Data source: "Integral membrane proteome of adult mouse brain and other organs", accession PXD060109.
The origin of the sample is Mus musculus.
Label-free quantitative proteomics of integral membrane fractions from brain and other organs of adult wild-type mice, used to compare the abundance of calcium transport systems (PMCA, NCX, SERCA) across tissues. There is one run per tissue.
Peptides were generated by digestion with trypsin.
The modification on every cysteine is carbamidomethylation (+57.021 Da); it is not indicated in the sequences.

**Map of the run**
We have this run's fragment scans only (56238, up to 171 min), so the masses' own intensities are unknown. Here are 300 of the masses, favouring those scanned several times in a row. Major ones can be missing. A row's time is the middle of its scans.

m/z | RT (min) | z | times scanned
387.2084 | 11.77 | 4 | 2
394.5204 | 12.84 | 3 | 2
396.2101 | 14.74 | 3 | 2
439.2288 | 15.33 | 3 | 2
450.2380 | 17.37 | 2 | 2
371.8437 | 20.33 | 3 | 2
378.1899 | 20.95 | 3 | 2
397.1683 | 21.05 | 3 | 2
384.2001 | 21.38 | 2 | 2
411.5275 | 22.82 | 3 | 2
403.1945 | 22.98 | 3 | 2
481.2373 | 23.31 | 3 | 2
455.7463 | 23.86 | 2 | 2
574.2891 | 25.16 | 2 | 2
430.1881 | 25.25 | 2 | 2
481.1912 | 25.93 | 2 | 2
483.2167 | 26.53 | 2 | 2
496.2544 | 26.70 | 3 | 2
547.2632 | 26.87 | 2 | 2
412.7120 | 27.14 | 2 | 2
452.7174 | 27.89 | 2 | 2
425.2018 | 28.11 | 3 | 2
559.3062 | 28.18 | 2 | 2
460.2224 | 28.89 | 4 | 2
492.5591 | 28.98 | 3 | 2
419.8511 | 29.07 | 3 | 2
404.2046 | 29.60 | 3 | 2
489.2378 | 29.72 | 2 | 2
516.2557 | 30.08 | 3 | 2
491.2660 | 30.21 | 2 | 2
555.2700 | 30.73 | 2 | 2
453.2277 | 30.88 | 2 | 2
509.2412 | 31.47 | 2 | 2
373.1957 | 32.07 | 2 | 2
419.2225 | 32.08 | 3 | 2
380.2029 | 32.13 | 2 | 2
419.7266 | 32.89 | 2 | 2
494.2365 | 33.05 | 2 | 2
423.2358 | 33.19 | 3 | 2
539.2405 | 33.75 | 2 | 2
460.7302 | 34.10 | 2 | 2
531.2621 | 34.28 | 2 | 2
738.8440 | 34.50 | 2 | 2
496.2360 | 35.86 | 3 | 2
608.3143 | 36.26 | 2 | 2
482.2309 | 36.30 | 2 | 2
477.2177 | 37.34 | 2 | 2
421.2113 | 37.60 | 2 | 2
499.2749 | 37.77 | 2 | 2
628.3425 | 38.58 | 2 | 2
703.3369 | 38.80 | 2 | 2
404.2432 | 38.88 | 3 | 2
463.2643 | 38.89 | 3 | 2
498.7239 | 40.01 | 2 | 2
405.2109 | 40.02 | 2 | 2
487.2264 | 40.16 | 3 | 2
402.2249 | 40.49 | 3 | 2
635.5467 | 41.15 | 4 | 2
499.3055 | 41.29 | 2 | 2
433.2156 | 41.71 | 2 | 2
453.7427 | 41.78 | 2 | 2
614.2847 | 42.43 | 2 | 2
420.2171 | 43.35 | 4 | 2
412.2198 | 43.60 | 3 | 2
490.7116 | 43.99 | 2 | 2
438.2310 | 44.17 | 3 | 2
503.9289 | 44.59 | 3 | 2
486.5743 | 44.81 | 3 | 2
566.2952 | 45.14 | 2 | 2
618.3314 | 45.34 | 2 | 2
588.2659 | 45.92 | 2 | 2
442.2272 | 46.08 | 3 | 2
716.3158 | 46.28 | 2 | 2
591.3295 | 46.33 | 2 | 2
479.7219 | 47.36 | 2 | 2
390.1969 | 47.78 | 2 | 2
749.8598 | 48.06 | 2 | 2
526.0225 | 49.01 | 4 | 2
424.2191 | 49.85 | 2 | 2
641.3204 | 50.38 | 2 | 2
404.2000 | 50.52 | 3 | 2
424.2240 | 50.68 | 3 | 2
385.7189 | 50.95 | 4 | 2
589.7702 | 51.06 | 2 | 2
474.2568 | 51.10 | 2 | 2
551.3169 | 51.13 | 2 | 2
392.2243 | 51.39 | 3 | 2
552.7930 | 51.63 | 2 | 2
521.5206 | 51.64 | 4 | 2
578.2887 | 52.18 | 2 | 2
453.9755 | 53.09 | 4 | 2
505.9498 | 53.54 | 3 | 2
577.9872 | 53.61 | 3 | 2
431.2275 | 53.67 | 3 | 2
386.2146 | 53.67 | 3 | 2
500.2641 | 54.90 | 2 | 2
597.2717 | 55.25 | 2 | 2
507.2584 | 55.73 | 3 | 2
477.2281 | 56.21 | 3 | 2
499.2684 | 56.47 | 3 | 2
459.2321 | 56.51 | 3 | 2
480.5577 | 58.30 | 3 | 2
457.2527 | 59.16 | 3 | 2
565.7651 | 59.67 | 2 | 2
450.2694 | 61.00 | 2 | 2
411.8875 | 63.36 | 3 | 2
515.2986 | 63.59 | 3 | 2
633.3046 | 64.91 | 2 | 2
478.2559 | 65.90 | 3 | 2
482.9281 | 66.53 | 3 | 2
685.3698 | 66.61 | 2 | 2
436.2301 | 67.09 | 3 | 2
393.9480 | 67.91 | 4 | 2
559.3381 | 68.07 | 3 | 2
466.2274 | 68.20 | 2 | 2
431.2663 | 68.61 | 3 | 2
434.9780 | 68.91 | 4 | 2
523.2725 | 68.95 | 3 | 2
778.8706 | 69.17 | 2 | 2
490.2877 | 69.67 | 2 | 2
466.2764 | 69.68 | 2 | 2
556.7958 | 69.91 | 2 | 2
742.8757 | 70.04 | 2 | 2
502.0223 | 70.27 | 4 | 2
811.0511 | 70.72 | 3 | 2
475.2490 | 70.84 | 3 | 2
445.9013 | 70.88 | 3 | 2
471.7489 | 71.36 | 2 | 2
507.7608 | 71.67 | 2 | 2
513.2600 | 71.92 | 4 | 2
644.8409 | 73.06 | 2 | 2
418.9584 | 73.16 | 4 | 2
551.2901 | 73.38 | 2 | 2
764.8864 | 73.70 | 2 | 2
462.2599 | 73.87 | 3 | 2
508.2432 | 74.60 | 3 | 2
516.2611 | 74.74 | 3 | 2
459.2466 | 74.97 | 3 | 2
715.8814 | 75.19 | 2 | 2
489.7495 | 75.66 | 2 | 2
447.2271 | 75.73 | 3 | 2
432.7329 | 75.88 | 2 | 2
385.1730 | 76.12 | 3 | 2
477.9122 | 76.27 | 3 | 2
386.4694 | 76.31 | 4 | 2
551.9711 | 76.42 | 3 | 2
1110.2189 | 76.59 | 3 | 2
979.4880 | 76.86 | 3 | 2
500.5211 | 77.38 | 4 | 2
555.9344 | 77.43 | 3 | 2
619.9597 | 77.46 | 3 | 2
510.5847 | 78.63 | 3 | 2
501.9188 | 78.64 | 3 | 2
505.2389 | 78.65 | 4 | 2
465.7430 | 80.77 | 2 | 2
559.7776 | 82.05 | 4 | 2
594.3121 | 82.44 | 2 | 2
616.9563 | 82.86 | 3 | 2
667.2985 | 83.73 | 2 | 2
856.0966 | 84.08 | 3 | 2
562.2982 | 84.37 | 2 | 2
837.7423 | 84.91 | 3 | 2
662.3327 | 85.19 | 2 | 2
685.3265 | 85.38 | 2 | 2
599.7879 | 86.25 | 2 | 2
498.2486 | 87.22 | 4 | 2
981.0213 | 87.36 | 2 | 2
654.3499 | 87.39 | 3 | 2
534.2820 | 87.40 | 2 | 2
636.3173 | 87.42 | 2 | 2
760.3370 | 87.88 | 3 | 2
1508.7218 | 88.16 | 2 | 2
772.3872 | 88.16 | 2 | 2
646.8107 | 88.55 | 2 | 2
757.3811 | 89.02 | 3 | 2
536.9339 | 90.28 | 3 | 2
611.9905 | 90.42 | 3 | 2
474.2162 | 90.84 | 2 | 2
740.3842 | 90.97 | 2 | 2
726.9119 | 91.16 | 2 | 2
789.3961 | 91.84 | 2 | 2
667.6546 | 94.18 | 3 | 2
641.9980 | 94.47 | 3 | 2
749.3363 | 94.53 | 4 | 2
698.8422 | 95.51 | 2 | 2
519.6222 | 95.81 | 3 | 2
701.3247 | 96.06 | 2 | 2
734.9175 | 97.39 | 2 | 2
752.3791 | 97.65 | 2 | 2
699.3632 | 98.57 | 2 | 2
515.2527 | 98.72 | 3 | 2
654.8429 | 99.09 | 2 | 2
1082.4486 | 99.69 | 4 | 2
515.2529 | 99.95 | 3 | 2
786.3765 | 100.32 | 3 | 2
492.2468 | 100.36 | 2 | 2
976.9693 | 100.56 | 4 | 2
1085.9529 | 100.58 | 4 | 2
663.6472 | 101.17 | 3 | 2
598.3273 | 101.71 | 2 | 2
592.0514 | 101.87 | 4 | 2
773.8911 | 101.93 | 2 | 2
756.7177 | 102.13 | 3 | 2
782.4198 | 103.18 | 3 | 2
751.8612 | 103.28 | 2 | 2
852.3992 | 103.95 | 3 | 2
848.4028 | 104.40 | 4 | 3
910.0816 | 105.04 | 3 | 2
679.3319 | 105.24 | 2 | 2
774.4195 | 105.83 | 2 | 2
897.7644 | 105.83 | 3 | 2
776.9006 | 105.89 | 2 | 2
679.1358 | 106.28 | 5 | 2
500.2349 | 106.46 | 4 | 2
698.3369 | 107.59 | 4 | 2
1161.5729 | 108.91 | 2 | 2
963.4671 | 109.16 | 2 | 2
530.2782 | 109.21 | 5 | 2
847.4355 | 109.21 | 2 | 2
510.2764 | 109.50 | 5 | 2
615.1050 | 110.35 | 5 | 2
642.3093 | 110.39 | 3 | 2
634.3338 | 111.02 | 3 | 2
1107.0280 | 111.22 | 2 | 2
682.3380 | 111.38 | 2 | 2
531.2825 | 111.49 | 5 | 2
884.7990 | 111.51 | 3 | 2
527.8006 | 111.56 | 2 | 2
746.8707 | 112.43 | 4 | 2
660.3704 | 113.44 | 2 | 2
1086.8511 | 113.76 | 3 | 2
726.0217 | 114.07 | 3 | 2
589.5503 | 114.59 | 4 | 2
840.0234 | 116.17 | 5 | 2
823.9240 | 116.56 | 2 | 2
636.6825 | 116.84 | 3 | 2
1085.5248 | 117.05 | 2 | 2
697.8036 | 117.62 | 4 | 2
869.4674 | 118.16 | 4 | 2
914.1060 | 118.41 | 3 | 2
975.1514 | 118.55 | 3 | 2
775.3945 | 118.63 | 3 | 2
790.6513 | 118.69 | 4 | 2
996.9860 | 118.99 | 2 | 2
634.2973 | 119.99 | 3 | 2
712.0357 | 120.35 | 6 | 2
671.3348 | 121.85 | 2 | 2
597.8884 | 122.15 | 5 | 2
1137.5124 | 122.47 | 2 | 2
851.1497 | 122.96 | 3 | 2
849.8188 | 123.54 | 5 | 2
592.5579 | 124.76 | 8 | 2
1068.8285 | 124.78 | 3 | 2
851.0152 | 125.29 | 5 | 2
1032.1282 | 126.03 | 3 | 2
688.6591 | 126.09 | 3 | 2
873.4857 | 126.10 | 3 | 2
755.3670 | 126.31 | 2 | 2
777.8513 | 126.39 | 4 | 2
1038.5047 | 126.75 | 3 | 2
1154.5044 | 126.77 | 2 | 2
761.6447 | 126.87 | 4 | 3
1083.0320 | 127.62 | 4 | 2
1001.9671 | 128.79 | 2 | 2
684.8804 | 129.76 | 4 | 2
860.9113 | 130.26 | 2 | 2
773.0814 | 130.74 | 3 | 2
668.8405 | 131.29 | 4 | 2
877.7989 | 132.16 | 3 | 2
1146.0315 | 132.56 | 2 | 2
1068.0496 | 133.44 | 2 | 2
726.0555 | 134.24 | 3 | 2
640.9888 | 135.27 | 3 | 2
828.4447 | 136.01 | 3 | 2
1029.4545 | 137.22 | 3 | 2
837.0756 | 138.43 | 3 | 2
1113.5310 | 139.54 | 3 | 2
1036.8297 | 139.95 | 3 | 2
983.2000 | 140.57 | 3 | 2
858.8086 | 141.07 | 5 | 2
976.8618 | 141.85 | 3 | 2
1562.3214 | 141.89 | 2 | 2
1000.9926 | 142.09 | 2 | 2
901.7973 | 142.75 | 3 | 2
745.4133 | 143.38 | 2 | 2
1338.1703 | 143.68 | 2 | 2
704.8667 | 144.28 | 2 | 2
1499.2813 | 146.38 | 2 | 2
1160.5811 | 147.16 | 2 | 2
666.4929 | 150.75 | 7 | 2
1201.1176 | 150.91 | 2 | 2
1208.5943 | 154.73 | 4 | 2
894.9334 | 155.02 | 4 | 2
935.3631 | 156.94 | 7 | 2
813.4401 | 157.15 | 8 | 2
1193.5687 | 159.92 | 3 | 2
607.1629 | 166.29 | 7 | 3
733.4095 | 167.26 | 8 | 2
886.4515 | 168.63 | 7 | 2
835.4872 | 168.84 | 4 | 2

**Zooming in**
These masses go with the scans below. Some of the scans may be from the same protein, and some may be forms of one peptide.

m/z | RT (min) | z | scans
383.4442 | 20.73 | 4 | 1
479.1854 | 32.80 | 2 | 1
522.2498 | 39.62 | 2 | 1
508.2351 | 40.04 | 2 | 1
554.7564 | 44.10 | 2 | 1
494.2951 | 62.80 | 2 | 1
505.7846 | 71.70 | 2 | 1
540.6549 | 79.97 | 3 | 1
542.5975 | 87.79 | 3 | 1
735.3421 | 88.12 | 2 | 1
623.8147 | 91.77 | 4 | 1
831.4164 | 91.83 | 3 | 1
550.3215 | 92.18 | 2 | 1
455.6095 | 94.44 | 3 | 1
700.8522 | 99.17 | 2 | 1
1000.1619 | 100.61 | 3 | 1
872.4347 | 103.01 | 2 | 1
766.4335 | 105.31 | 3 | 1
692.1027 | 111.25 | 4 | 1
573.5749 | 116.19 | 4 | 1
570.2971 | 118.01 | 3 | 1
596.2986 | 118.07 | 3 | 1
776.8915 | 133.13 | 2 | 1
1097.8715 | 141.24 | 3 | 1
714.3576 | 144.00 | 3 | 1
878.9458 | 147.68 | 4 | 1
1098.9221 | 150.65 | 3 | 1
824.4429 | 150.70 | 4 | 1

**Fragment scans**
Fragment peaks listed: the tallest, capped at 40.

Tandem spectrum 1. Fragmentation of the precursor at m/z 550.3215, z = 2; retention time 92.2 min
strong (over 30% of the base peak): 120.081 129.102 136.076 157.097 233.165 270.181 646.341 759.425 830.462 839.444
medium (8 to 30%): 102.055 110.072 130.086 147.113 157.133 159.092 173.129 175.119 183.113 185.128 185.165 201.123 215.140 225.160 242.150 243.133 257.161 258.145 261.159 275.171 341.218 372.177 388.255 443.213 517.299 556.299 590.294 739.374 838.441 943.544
First choice: GVLALEELQK (confidence 99%)
Peak identities:
mz,ion
102.055,imm E
129.102,a2
130.086,y1-17
147.113,y1
157.097,b2
157.133,internal LA-28
185.128,internal LA
215.140,internal LE-28
242.150,internal LQ
243.133,internal LE
257.161,y2-18
258.145,y2-17
270.181,b3
275.171,y2
341.218,b4
372.177,internal LEE
388.255,y3
443.213,internal ALEE
517.299,y4
646.341,y5
759.425,y6
830.462,y7
943.544,y8

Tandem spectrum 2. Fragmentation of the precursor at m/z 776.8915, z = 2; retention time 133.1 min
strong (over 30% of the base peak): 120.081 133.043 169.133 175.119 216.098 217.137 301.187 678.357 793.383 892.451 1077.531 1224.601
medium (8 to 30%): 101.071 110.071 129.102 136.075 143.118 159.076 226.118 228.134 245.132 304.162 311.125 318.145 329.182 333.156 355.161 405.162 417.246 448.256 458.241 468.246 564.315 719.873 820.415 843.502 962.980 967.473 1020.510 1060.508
First choice: TGGLFGQVDNFLER (confidence 99%)
Peak identities:
mz,ion
101.071,imm Q
120.081,imm F
159.076,b2
175.119,y1
216.098,b3
228.134,internal QV
301.187,a4
304.162,y2
329.182,b4
333.156,internal FGQ
417.246,y3
458.241,b5-18
564.315,y4
678.357,y5
793.383,y6
892.451,y7
1020.510,y8
1060.508,y9-17
1077.531,y9
1224.601,y10

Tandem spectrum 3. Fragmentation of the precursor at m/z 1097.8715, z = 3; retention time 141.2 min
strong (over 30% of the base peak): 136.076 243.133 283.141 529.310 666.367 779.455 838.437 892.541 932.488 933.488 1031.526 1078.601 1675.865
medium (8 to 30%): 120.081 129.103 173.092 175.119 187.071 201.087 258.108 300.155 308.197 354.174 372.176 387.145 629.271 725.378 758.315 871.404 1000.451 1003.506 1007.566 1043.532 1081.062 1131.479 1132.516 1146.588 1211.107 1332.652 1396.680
First choice: AEGELEELEMVGSLEPEEELADILHGPSLR (confidence 99%)
Peak identities:
mz,ion
173.092,a2
175.119,y1
187.071,internal EG
201.087,b2
243.133,internal EL
258.108,b3
300.155,internal GEL
372.176,internal ELE
387.145,b4
529.310,y5
629.271,b6
666.367,y6
725.378,y13(2+)
758.315,b7
779.455,y7
838.437,y15(2+)
871.404,b8
892.541,y8
1000.451,b9
1007.566,y9
1031.526,y19(2+)
1078.601,y10
1081.062,y20(2+)
1131.479,b10
1146.588,y21(2+)
1211.107,y22(2+)
1396.680,y25(2+)
1675.865,y15

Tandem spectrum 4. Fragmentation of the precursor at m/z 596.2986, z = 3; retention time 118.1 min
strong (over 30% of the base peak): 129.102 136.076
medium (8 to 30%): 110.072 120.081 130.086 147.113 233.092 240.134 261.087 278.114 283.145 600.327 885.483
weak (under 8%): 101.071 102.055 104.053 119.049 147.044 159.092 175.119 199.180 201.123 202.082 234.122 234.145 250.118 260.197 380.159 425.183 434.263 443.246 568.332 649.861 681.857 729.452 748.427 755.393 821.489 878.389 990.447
First choice: YNFYSNLHDIM[Oxidation]LLK (confidence 99%)
Peak identities:
mz,ion
104.053,imm M
110.072,imm H
120.081,imm F
129.102,y1-18
130.086,y1-17
136.076,imm Y
147.113,y1
202.082,internal SN
250.118,a2
260.197,y2
261.087,b2-17
278.114,b2
425.183,b3
443.246,y7(2+)
600.327,y10(2+)
649.861,y11-64(2+)
681.857,y11(2+)
748.427,y6
755.393,y12(2+)
821.489,y7-64
885.483,y7

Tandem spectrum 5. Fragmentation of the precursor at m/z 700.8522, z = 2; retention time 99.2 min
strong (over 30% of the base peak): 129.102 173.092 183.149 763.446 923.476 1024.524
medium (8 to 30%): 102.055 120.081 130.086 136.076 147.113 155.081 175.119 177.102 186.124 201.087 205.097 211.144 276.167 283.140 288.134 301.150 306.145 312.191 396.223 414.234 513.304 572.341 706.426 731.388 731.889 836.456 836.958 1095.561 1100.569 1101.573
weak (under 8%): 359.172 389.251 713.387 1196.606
First choice: GFTATCGGFLITR (confidence 99%)
Peak identities:
mz,ion
120.081,imm F
175.119,y1
177.102,a2
205.097,b2
276.167,y2
288.134,b3-18
306.145,b3
359.172,b4-18
389.251,y3
706.426,y6
763.446,y7
923.476,y8
1024.524,y9
1095.561,y10
1196.606,y11

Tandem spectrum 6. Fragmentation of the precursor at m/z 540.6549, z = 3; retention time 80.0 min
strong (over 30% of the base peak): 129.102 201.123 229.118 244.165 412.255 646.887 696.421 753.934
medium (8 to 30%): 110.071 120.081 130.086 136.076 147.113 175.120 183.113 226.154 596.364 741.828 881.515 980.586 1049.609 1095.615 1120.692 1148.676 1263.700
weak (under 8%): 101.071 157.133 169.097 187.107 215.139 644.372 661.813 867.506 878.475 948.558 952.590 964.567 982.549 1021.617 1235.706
First choice: LDVTARPIQTLPAPK (confidence 99%)
Peak identities:
mz,ion
101.071,imm Q
129.102,y1-18
130.086,y1-17
147.113,y1
169.097,internal PA
201.123,a2
215.139,internal TL
226.154,y2-18
229.118,b2
244.165,y2
412.255,y4
596.364,y11(2+)
644.372,b12-18(2+)
646.887,y12(2+)
696.421,y13(2+)
753.934,y14(2+)
1095.615,b10
1120.692,y10

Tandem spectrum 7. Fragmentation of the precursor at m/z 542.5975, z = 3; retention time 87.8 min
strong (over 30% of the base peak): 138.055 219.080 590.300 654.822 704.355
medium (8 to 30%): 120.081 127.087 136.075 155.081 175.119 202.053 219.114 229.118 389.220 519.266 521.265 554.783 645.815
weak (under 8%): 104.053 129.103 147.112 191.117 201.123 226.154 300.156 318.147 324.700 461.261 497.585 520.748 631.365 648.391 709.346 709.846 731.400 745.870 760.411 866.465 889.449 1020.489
First choice: AM[Oxidation]VEAAMEEGIFRR (confidence 99%)
Peak identities:
mz,ion
104.053,imm M
120.081,imm F
155.081,b2-64
175.119,y1
201.123,internal VE-28
219.080,b2
229.118,internal VE
300.156,internal VEA
318.147,b3
324.700,y5(2+)
389.220,y6(2+)
461.261,y3-17
519.266,y8(2+)
521.265,precursor-64(3+)
554.783,y9(2+)
590.300,y10(2+)
631.365,y5-17
645.815,y11-18(2+)
648.391,y5
654.822,y11(2+)
704.355,y12(2+)
760.411,y6-17
889.449,y7-17
1020.489,y8-17

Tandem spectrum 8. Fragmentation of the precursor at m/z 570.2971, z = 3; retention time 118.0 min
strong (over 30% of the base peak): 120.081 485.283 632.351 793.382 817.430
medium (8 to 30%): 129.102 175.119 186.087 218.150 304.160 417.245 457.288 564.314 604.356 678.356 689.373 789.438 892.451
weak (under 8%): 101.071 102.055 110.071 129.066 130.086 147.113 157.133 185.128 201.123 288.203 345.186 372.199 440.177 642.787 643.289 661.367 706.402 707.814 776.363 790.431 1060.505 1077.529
Against scan 2, this peptide measures about 156.10 Da heavier. The peaks in common include scan 2's y1, y2, y3, y4, y5, y6, y7 and y9. Shifted by that mass: scan 2's b3 to 372.199 (b4 here), b4 to 485.283 (b5 here).
First choice: RTGGLFGQVDNFLER (confidence 99%)
Peak identities:
mz,ion
101.071,imm Q
102.055,imm E
120.081,imm F
175.119,y1
186.087,internal GQ
304.160,y2
345.186,b7(2+)
372.199,b4
417.245,y3
457.288,a5
485.283,b5
564.314,y4
604.356,a6
632.351,b6
678.356,y5
689.373,b7
776.363,y6-17
789.438,a8
793.382,y6
817.430,b8
892.451,y7
1060.505,y9-17
1077.529,y9

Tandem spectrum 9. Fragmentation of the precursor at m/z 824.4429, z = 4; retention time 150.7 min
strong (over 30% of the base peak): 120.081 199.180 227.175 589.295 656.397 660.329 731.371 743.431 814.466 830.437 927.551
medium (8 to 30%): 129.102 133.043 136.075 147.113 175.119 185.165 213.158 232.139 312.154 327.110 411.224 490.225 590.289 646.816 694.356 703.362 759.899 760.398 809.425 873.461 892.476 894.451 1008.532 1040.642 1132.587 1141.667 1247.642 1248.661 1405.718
First choice: ILADDVPCHLLSALVAGFCTTLLASPVDVVK (confidence 90%)
Peak identities:
mz,ion
120.081,imm F
129.102,y1-18
133.043,imm C(cam)
147.113,y1
185.165,internal LV-28
199.180,a2
213.158,internal LV
227.175,b2
312.154,internal DVP
411.224,internal PVDV
656.397,y6
694.356,b13-18(2+)
703.362,b13(2+)
743.431,y7
759.899,b14(2+)
760.398,b14(2+) M+1
809.425,b15(2+)
814.466,y8
830.437,y16-18(2+)
873.461,b17(2+)
927.551,y9
1040.642,y10
1141.667,y11
1247.642,b11
1405.718,b13

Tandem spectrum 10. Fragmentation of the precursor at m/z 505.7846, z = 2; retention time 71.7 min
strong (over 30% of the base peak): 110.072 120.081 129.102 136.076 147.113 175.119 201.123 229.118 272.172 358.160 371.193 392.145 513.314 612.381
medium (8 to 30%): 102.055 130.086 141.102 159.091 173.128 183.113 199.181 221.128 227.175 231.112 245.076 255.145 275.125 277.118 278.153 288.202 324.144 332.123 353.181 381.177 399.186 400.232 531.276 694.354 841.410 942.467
First choice: [Gln->pyro-Glu]-QSSIVIQPR (confidence 99%)
Peak identities:
mz,ion
175.119,y1
255.145,y2-17
272.172,y2
371.193,a4
381.177,b4-18
399.186,b4
400.232,y3
513.314,y4
612.381,y5

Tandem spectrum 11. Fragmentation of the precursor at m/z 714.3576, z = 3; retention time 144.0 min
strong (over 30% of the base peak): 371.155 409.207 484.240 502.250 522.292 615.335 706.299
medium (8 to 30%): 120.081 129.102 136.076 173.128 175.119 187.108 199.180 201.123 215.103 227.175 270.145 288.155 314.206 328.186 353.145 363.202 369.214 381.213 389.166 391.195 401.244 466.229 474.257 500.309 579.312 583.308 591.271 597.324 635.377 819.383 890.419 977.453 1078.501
First choice: [Gln->pyro-Glu]-QPTVLILDEATSALDAESER (confidence 99%)
Peak identities:
mz,ion
175.119,y1
314.206,internal TVL
381.213,a4
389.166,internal EATS
391.195,y3
409.207,b4
522.292,b5
591.271,y5
635.377,b6
706.299,y6
819.383,y7
890.419,y8
977.453,y9
1078.501,y10

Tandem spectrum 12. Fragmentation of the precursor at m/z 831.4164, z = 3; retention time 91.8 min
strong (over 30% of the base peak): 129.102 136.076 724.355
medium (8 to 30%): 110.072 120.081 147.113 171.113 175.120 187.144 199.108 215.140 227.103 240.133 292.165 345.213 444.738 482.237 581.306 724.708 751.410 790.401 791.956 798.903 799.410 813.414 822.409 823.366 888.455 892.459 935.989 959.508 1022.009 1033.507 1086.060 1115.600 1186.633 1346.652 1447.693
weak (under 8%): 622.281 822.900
First choice: SAYKGDSGGPLLCAGVAHGIVSYGR (confidence 99%)
Peak identities:
mz,ion
110.072,imm H
136.076,imm Y
171.113,internal VA
175.120,y1
292.165,internal YK
444.738,y8(2+)
482.237,y4
581.306,y5
622.281,b6
751.410,y7
823.366,b9
892.459,y18(2+)
935.989,y19(2+)
959.508,y9
1022.009,y21(2+)
1033.507,b11
1086.060,y22(2+)
1115.600,y11
1186.633,y12
1346.652,y13

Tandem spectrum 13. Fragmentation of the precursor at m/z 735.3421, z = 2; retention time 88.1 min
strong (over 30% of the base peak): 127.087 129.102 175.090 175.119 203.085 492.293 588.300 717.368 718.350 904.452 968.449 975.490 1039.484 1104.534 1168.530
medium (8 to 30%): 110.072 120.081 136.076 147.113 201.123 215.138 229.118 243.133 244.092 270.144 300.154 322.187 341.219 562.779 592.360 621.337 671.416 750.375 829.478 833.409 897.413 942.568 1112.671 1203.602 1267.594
First choice: AMVEAAM[Oxidation]EEGIFR (confidence 99%)
Peak identities:
mz,ion
120.081,imm F
175.090,a2
175.119,y1
201.123,internal VE-28
203.085,b2
229.118,internal VE
300.154,internal VEA
322.187,y2
492.293,y4
621.337,y5
750.375,y6
833.409,y7-64
897.413,y7
904.452,y8-64
968.449,y8
975.490,y9-64
1039.484,y9
1104.534,y10-64
1168.530,y10
1203.602,y11-64
1267.594,y11

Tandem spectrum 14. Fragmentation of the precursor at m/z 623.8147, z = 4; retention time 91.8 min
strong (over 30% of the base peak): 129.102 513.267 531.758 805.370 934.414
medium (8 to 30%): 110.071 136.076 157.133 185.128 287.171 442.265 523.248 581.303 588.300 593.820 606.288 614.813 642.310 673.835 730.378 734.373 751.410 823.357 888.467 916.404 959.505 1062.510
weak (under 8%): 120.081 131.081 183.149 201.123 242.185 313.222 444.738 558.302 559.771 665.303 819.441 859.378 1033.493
Same neutral mass as scan 12, at another charge and at about the same time. Shared peaks include scan 12's b9, b11, y5, y7, y8(2+) and y9.
First choice: SAYKGDSGGPLLCAGVAHGIVSYGR (confidence 90%)
Peak identities:
mz,ion
110.071,imm H
131.081,a2
136.076,imm Y
444.738,y8(2+)
558.302,y11(2+)
581.303,y5
593.820,y12(2+)
673.835,y13(2+)
730.378,y14(2+)
751.410,y7
823.357,b9
888.467,y8
959.505,y9
1033.493,b11

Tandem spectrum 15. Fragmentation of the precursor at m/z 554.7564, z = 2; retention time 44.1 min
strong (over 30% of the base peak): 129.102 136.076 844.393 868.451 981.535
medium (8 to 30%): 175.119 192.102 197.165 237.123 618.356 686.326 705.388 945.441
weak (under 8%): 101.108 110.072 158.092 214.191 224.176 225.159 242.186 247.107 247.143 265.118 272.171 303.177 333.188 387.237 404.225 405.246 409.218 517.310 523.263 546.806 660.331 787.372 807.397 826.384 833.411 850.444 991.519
First choice: YTGTYNAYR (confidence 99%)
Peak identities:
mz,ion
136.076,imm Y
158.092,y1-17
175.119,y1
237.123,a2
247.107,b2-18
265.118,b2
409.218,y3
523.263,y4
686.326,y5
787.372,y6
826.384,y7-18
844.393,y7
945.441,y8
Looks chimeric with: KIYSTLAGTR [z=2] - b2 242.186, y3 333.188, y4 404.225, b3 405.246, y5 517.310, y6 618.356, y7 705.388, y8 868.451, y9 981.535

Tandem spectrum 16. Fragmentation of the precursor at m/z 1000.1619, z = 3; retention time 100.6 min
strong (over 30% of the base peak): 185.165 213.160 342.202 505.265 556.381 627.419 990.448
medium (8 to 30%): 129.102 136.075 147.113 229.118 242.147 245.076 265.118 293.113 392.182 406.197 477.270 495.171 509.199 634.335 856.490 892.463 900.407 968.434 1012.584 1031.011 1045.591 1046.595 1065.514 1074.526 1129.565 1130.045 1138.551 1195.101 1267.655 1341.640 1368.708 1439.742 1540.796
First choice: LSLQTGASNVGAAIEQMRKEGFSESSGSR selected as M+1 (confidence 40%)
Peak identities:
mz,ion
406.197,y4
1540.796,b16

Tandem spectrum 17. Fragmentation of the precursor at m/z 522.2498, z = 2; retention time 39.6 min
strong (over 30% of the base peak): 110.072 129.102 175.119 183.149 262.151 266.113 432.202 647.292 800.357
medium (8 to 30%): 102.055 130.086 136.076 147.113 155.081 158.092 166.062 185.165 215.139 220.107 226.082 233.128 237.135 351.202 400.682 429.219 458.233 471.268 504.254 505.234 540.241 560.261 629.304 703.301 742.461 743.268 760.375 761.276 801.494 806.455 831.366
First choice: EGPLSQPCR (confidence 99%)
Peak identities:
mz,ion
102.055,a1
158.092,y1-17
175.119,y1
266.113,b3-18
429.219,y7(2+)
432.202,y3
560.261,y4
647.292,y5
760.375,y6

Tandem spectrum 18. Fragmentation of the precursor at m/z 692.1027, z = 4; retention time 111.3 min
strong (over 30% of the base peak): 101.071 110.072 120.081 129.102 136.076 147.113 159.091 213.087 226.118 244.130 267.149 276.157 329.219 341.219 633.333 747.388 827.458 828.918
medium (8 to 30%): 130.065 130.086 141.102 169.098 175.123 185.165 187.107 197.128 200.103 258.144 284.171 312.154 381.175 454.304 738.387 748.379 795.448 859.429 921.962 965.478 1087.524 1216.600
First choice: VSGLPAPDVSWYLN[Deamidated]GRPVQSDELHK (confidence 90%)
Peak identities:
mz,ion
101.071,imm Q
110.072,imm H
129.102,y1-18
130.086,y1-17
136.076,imm Y
147.113,y1
159.091,imm W
169.098,b2-18
187.107,b2
197.128,internal PV
213.087,internal PD
226.118,b3-18
244.130,b3
258.144,internal SGL
267.149,y2-17
284.171,y2
312.154,internal PDV
381.175,internal PAPD
633.333,y11(2+)
738.387,y13-18(2+)
747.388,y13(2+)
828.918,y14(2+)
921.962,y15(2+)
965.478,y16(2+)

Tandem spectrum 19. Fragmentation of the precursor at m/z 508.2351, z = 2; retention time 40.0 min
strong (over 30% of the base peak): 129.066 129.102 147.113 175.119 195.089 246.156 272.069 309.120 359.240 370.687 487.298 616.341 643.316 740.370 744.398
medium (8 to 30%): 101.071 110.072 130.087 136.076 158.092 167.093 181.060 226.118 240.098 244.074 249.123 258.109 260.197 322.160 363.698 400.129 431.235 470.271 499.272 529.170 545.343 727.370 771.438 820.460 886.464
First choice: [Gln->pyro-Glu]-QCQEQIAR (confidence 99%)
Peak identities:
mz,ion
101.071,imm Q
158.092,y1-17
175.119,y1
240.098,internal QE-18
244.074,a2
246.156,y2
258.109,internal QE
272.069,b2
359.240,y3
363.698,y6-18(2+)
400.129,b3
470.271,y4-17
487.298,y4
529.170,b4
616.341,y5
727.370,y6-17
744.398,y6

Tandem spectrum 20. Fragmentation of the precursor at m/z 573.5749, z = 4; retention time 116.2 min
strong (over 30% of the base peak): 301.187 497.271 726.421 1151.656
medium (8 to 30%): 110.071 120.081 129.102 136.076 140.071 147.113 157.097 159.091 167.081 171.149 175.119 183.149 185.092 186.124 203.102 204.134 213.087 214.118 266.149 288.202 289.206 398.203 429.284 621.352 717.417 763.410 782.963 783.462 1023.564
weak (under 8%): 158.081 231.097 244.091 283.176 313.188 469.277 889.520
First choice: ETPSVNVIPLPRPSDFIKPGK (confidence 90%)
Peak identities:
mz,ion
120.081,imm F
129.102,y1-18
147.113,y1
157.097,internal PS-28
167.081,internal PS-18
185.092,internal PS
186.124,y2-18
203.102,a2
204.134,y2
213.087,b2-18
214.118,internal VN
231.097,b2
283.176,y3-18
301.187,y3
313.188,internal VNV
398.203,internal PSVN
429.284,y4
497.271,internal PSVNV
621.352,y11(2+)
717.417,y13-18(2+)
726.421,y13(2+)
782.963,y14(2+)
783.462,y14(2+) M+1
889.520,y16(2+)

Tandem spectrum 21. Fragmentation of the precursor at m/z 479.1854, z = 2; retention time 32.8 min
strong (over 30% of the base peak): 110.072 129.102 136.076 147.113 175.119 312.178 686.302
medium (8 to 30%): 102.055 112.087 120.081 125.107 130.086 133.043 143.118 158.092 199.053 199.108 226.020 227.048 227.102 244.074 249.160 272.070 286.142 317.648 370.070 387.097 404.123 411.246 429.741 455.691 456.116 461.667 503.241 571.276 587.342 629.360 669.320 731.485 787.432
First choice: CQ[Ammonia-loss]DCVHR (confidence 90%)
Peak identities:
mz,ion
110.072,imm H
112.087,imm R-17
133.043,a1
158.092,y1-17
175.119,y1
244.074,a2
272.070,b2
286.142,y4(2+)
312.178,y2
370.070,b3-17
387.097,b3
411.246,y3
571.276,y4
686.302,y5

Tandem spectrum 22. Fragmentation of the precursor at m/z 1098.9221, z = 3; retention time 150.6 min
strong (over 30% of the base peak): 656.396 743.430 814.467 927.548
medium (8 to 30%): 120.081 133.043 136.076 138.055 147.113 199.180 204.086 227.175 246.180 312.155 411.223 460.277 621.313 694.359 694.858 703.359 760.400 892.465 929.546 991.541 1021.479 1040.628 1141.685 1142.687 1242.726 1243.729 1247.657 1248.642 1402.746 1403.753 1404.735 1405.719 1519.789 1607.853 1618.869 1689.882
The same neutral mass as scan 9, in a different charge state and at about the same time. The peaks in common include scan 9's b13(2+), y1, y6, y7, y8, y9, y10 and y11.
First choice: ILADDVPCHLLSALVAGFCTTLLASPVDVVK (confidence 99%)
Peak identities:
mz,ion
120.081,imm F
133.043,imm C(cam)
147.113,y1
199.180,a2
227.175,b2
246.180,y2
312.155,internal DVP
411.223,internal PVDV
460.277,y4
621.313,internal PCHLL
656.396,y6
694.359,b13-18(2+)
703.359,b13(2+)
743.430,y7
814.467,y8
927.548,y9
1021.479,b9
1040.628,y10
1141.685,y11
1142.687,y11 M+1
1242.726,y12
1247.657,b11
1402.746,y13
1403.753,y13 M+1
1405.719,b13

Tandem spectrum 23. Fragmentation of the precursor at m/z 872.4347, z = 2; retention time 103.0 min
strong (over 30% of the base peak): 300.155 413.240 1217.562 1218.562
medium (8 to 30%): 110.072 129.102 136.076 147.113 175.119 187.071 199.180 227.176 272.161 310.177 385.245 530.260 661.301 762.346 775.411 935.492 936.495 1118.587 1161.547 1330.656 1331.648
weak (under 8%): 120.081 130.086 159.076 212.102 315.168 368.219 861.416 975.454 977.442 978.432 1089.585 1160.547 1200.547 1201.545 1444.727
First choice: GEILIGGQ[Deamidated]NVTMGYYK (confidence 35%); alternatively GEILIGGQN[Deamidated]VTMGYYK (confidence 20%)
Localization is not certain.
Peak identities for the first candidate:
mz,ion
129.102,y1-18
130.086,y1-17
136.076,imm Y
147.113,y1
159.076,a2
187.071,b2
199.180,internal IL-28
227.176,internal IL
272.161,a3
300.155,b3
310.177,y2
315.168,internal NVT
385.245,a4
413.240,b4
530.260,y4
661.301,y5
762.346,y6
861.416,y7
975.454,y8
1200.547,y11-18
1201.545,y11-18 M+1
1218.562,y11
1331.648,y12
1444.727,y13

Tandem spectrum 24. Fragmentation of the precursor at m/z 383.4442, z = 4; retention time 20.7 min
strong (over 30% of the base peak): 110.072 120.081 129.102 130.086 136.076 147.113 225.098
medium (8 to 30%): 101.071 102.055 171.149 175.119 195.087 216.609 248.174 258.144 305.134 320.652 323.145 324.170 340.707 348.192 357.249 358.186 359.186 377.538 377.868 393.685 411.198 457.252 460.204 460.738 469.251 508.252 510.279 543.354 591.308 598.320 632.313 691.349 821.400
First choice: HNAHPTQIYGHQK (confidence 99%)
Peak identities:
mz,ion
101.071,imm Q
110.072,imm H
129.102,y1-18
130.086,y1-17
136.076,imm Y
147.113,y1
258.144,y2-17
305.134,b3-18
320.652,b6-18(2+)
323.145,b3
393.685,b7(2+)
460.204,b4
469.251,y4
632.313,y5

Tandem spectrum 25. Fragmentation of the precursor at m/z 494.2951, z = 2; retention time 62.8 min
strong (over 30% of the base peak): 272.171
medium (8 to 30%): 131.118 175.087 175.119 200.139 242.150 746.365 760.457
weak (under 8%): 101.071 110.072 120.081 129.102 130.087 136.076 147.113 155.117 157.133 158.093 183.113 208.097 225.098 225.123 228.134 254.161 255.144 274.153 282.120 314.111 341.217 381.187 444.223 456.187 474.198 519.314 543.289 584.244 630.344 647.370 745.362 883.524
First choice: NLLQATTVK (confidence 80%)
Peak identities:
mz,ion
101.071,imm Q
129.102,y1-18
130.087,y1-17
147.113,y1
200.139,a2
228.134,b2
341.217,b3
519.314,y5
630.344,y6-17
647.370,y6
760.457,y7

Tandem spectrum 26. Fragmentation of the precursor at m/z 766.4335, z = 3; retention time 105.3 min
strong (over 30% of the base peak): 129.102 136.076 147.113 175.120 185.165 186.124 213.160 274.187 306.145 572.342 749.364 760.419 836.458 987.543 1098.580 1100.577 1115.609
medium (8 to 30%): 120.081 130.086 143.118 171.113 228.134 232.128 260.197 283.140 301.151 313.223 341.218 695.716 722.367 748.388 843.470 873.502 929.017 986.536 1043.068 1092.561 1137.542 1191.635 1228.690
First choice: no confident match
Seems to contain ions of: AAYLQNLNSADLLK [z=2] - y1 147.113, y2 260.197, b3 306.145, y7 760.419, y8 873.502, y9 987.543, y10 1115.609, y11 1228.690

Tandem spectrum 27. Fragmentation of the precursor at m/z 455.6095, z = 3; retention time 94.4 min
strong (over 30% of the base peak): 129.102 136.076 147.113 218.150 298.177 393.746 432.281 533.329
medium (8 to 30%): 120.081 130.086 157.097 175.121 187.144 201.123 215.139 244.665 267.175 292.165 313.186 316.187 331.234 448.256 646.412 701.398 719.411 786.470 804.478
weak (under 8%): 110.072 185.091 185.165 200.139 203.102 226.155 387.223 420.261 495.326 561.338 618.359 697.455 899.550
First choice: YKGVLGTITTLAK (confidence 99%)
Peak identities:
mz,ion
129.102,y1-18
130.086,y1-17
136.076,imm Y
147.113,y1
157.097,internal GV
185.091,internal TT-18
187.144,internal TI-28
200.139,y2-18
201.123,y2-17
203.102,internal TT
215.139,internal TI
218.150,y2
292.165,b2
298.177,internal TIT-18
316.187,internal TIT
331.234,y3
387.223,internal TTLA
420.261,a4
432.281,y4
448.256,b4
533.329,y5
561.338,b5
618.359,b6
646.412,y6
701.398,b7-18
719.411,b7
786.470,y8-18
804.478,y8
899.550,y9-18

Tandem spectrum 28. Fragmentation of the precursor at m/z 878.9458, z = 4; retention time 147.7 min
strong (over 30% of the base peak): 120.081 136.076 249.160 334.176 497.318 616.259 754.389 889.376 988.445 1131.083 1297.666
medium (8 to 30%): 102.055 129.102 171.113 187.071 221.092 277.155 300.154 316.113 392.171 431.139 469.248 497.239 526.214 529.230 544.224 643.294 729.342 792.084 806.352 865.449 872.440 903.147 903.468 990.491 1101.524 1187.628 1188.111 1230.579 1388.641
First choice: LGEEDVYIGYLPLAHVLELSAELVCLSHGCR (confidence 99%)
Peak identities:
mz,ion
102.055,imm E
136.076,imm Y
171.113,b2
187.071,internal GE
221.092,internal GY
249.160,internal YI-28
277.155,internal YI
300.154,b3
316.113,internal GEE
334.176,internal YIG
392.171,y3
431.139,internal GEED
497.239,internal YIGY
526.214,b5-18
529.230,y4
544.224,b5
616.259,y5
643.294,b6
729.342,y6
754.389,y20(3+)
792.084,y21(3+)
806.352,b7
865.449,y23(3+)
872.440,y15(2+)
889.376,y7
903.147,y24(3+)
988.445,y8
990.491,y17(2+)
1101.524,y9
1131.083,y20(2+)
1187.628,y21(2+)
1230.579,y10
1297.666,y23(2+)
1388.641,y12

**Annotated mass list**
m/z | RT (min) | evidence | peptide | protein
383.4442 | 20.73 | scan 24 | HNAHPTQIYGHQK | Clcn1
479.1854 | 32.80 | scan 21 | CQ[Ammonia-loss]DCVHR | Clcn1
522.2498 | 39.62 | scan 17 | EGPLSQPCR | Cacna1s
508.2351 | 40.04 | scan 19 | [Gln->pyro-Glu]-QCQEQIAR | Abcb8
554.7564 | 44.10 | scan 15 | YTGTYNAYR | Ucp1
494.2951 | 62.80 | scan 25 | NLLQATTVK (uncertain) | Clcn1, if the peptide is right
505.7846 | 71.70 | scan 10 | [Gln->pyro-Glu]-QSSIVIQPR | Myot
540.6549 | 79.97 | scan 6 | LDVTARPIQTLPAPK | Myot
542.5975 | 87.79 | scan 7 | AM[Oxidation]VEAAMEEGIFRR | Cacna1s
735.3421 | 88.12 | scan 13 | AMVEAAM[Oxidation]EEGIFR | Cacna1s
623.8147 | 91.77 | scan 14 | SAYKGDSGGPLLCAGVAHGIVSYGR | Mcpt4
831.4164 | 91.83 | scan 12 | SAYKGDSGGPLLCAGVAHGIVSYGR | Mcpt4
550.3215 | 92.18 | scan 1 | GVLALEELQK | Clcn1
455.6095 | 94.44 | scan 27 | YKGVLGTITTLAK | Ucp1
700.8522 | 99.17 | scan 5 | GFTATCGGFLITR | Mcpt4
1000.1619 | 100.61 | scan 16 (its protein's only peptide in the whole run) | LSLQTGASNVGAAIEQMRKEGFSESSGSR selected as M+1 (only a guess) | Col6a5, if the peptide is right (rests on one peptide)
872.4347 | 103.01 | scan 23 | GEILIGGQ[Deamidated]NVTMGYYK (only a guess) | Acsl3, if the peptide is right
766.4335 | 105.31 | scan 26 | no label | -
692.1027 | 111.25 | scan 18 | VSGLPAPDVSWYLN[Deamidated]GRPVQSDELHK | Myot
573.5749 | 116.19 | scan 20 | ETPSVNVIPLPRPSDFIKPGK | Mcpt4
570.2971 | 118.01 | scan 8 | RTGGLFGQVDNFLER | Cacna1s
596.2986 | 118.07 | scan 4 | YNFYSNLHDIM[Oxidation]LLK | Mcpt4
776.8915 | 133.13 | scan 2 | TGGLFGQVDNFLER | Cacna1s
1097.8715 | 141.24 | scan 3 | AEGELEELEMVGSLEPEEELADILHGPSLR | Clcn1
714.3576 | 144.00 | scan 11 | [Gln->pyro-Glu]-QPTVLILDEATSALDAESER | Abcb8
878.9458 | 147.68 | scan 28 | LGEEDVYIGYLPLAHVLELSAELVCLSHGCR | Acsl3
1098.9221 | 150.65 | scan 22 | ILADDVPCHLLSALVAGFCTTLLASPVDVVK | Ucp1
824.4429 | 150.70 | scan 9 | ILADDVPCHLLSALVAGFCTTLLASPVDVVK | Ucp1

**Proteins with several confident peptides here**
- Scans 1, 3, 21 and 24: 4 peptides of Chloride channel protein 1 (Clcn1, Q64347). These scans cover residues 54-66, 99-105, 865-874 and 953-982 of its 994 residues. Scan 25 may belong here too.
- Scans 2, 7, 8, 13 and 17: 5 peptides of Voltage-dependent L-type calcium channel subunit alpha-1S (Cacna1s, Q02789). These scans cover residues 1587-1614 and 1701-1709 of its 1852 residues.
- Scans 4, 5, 12, 14 and 20: 4 peptides of Mast cell protease 4 (Mcpt4, P21812). These scans cover residues 45-57, 101-114, 121-141 and 196-220 of its 246 residues.
- Scans 6, 10 and 18: 3 peptides of Myotilin (Myot, Q9JIF9). These scans cover residues 37-45, 271-295 and 436-450 of its 496 residues.
- Scans 9, 15, 22 and 27: 3 peptides of Mitochondrial brown fat uncoupling protein 1 (Ucp1, P12242). These scans cover residues 55-67, 154-162 and 207-237 of its 307 residues.
- Scans 11 and 19: 2 peptides of Mitochondrial potassium channel ATP-binding subunit (Abcb8, Q9CXJ4). These scans cover residues 304-311 and 611-630 of its 717 residues.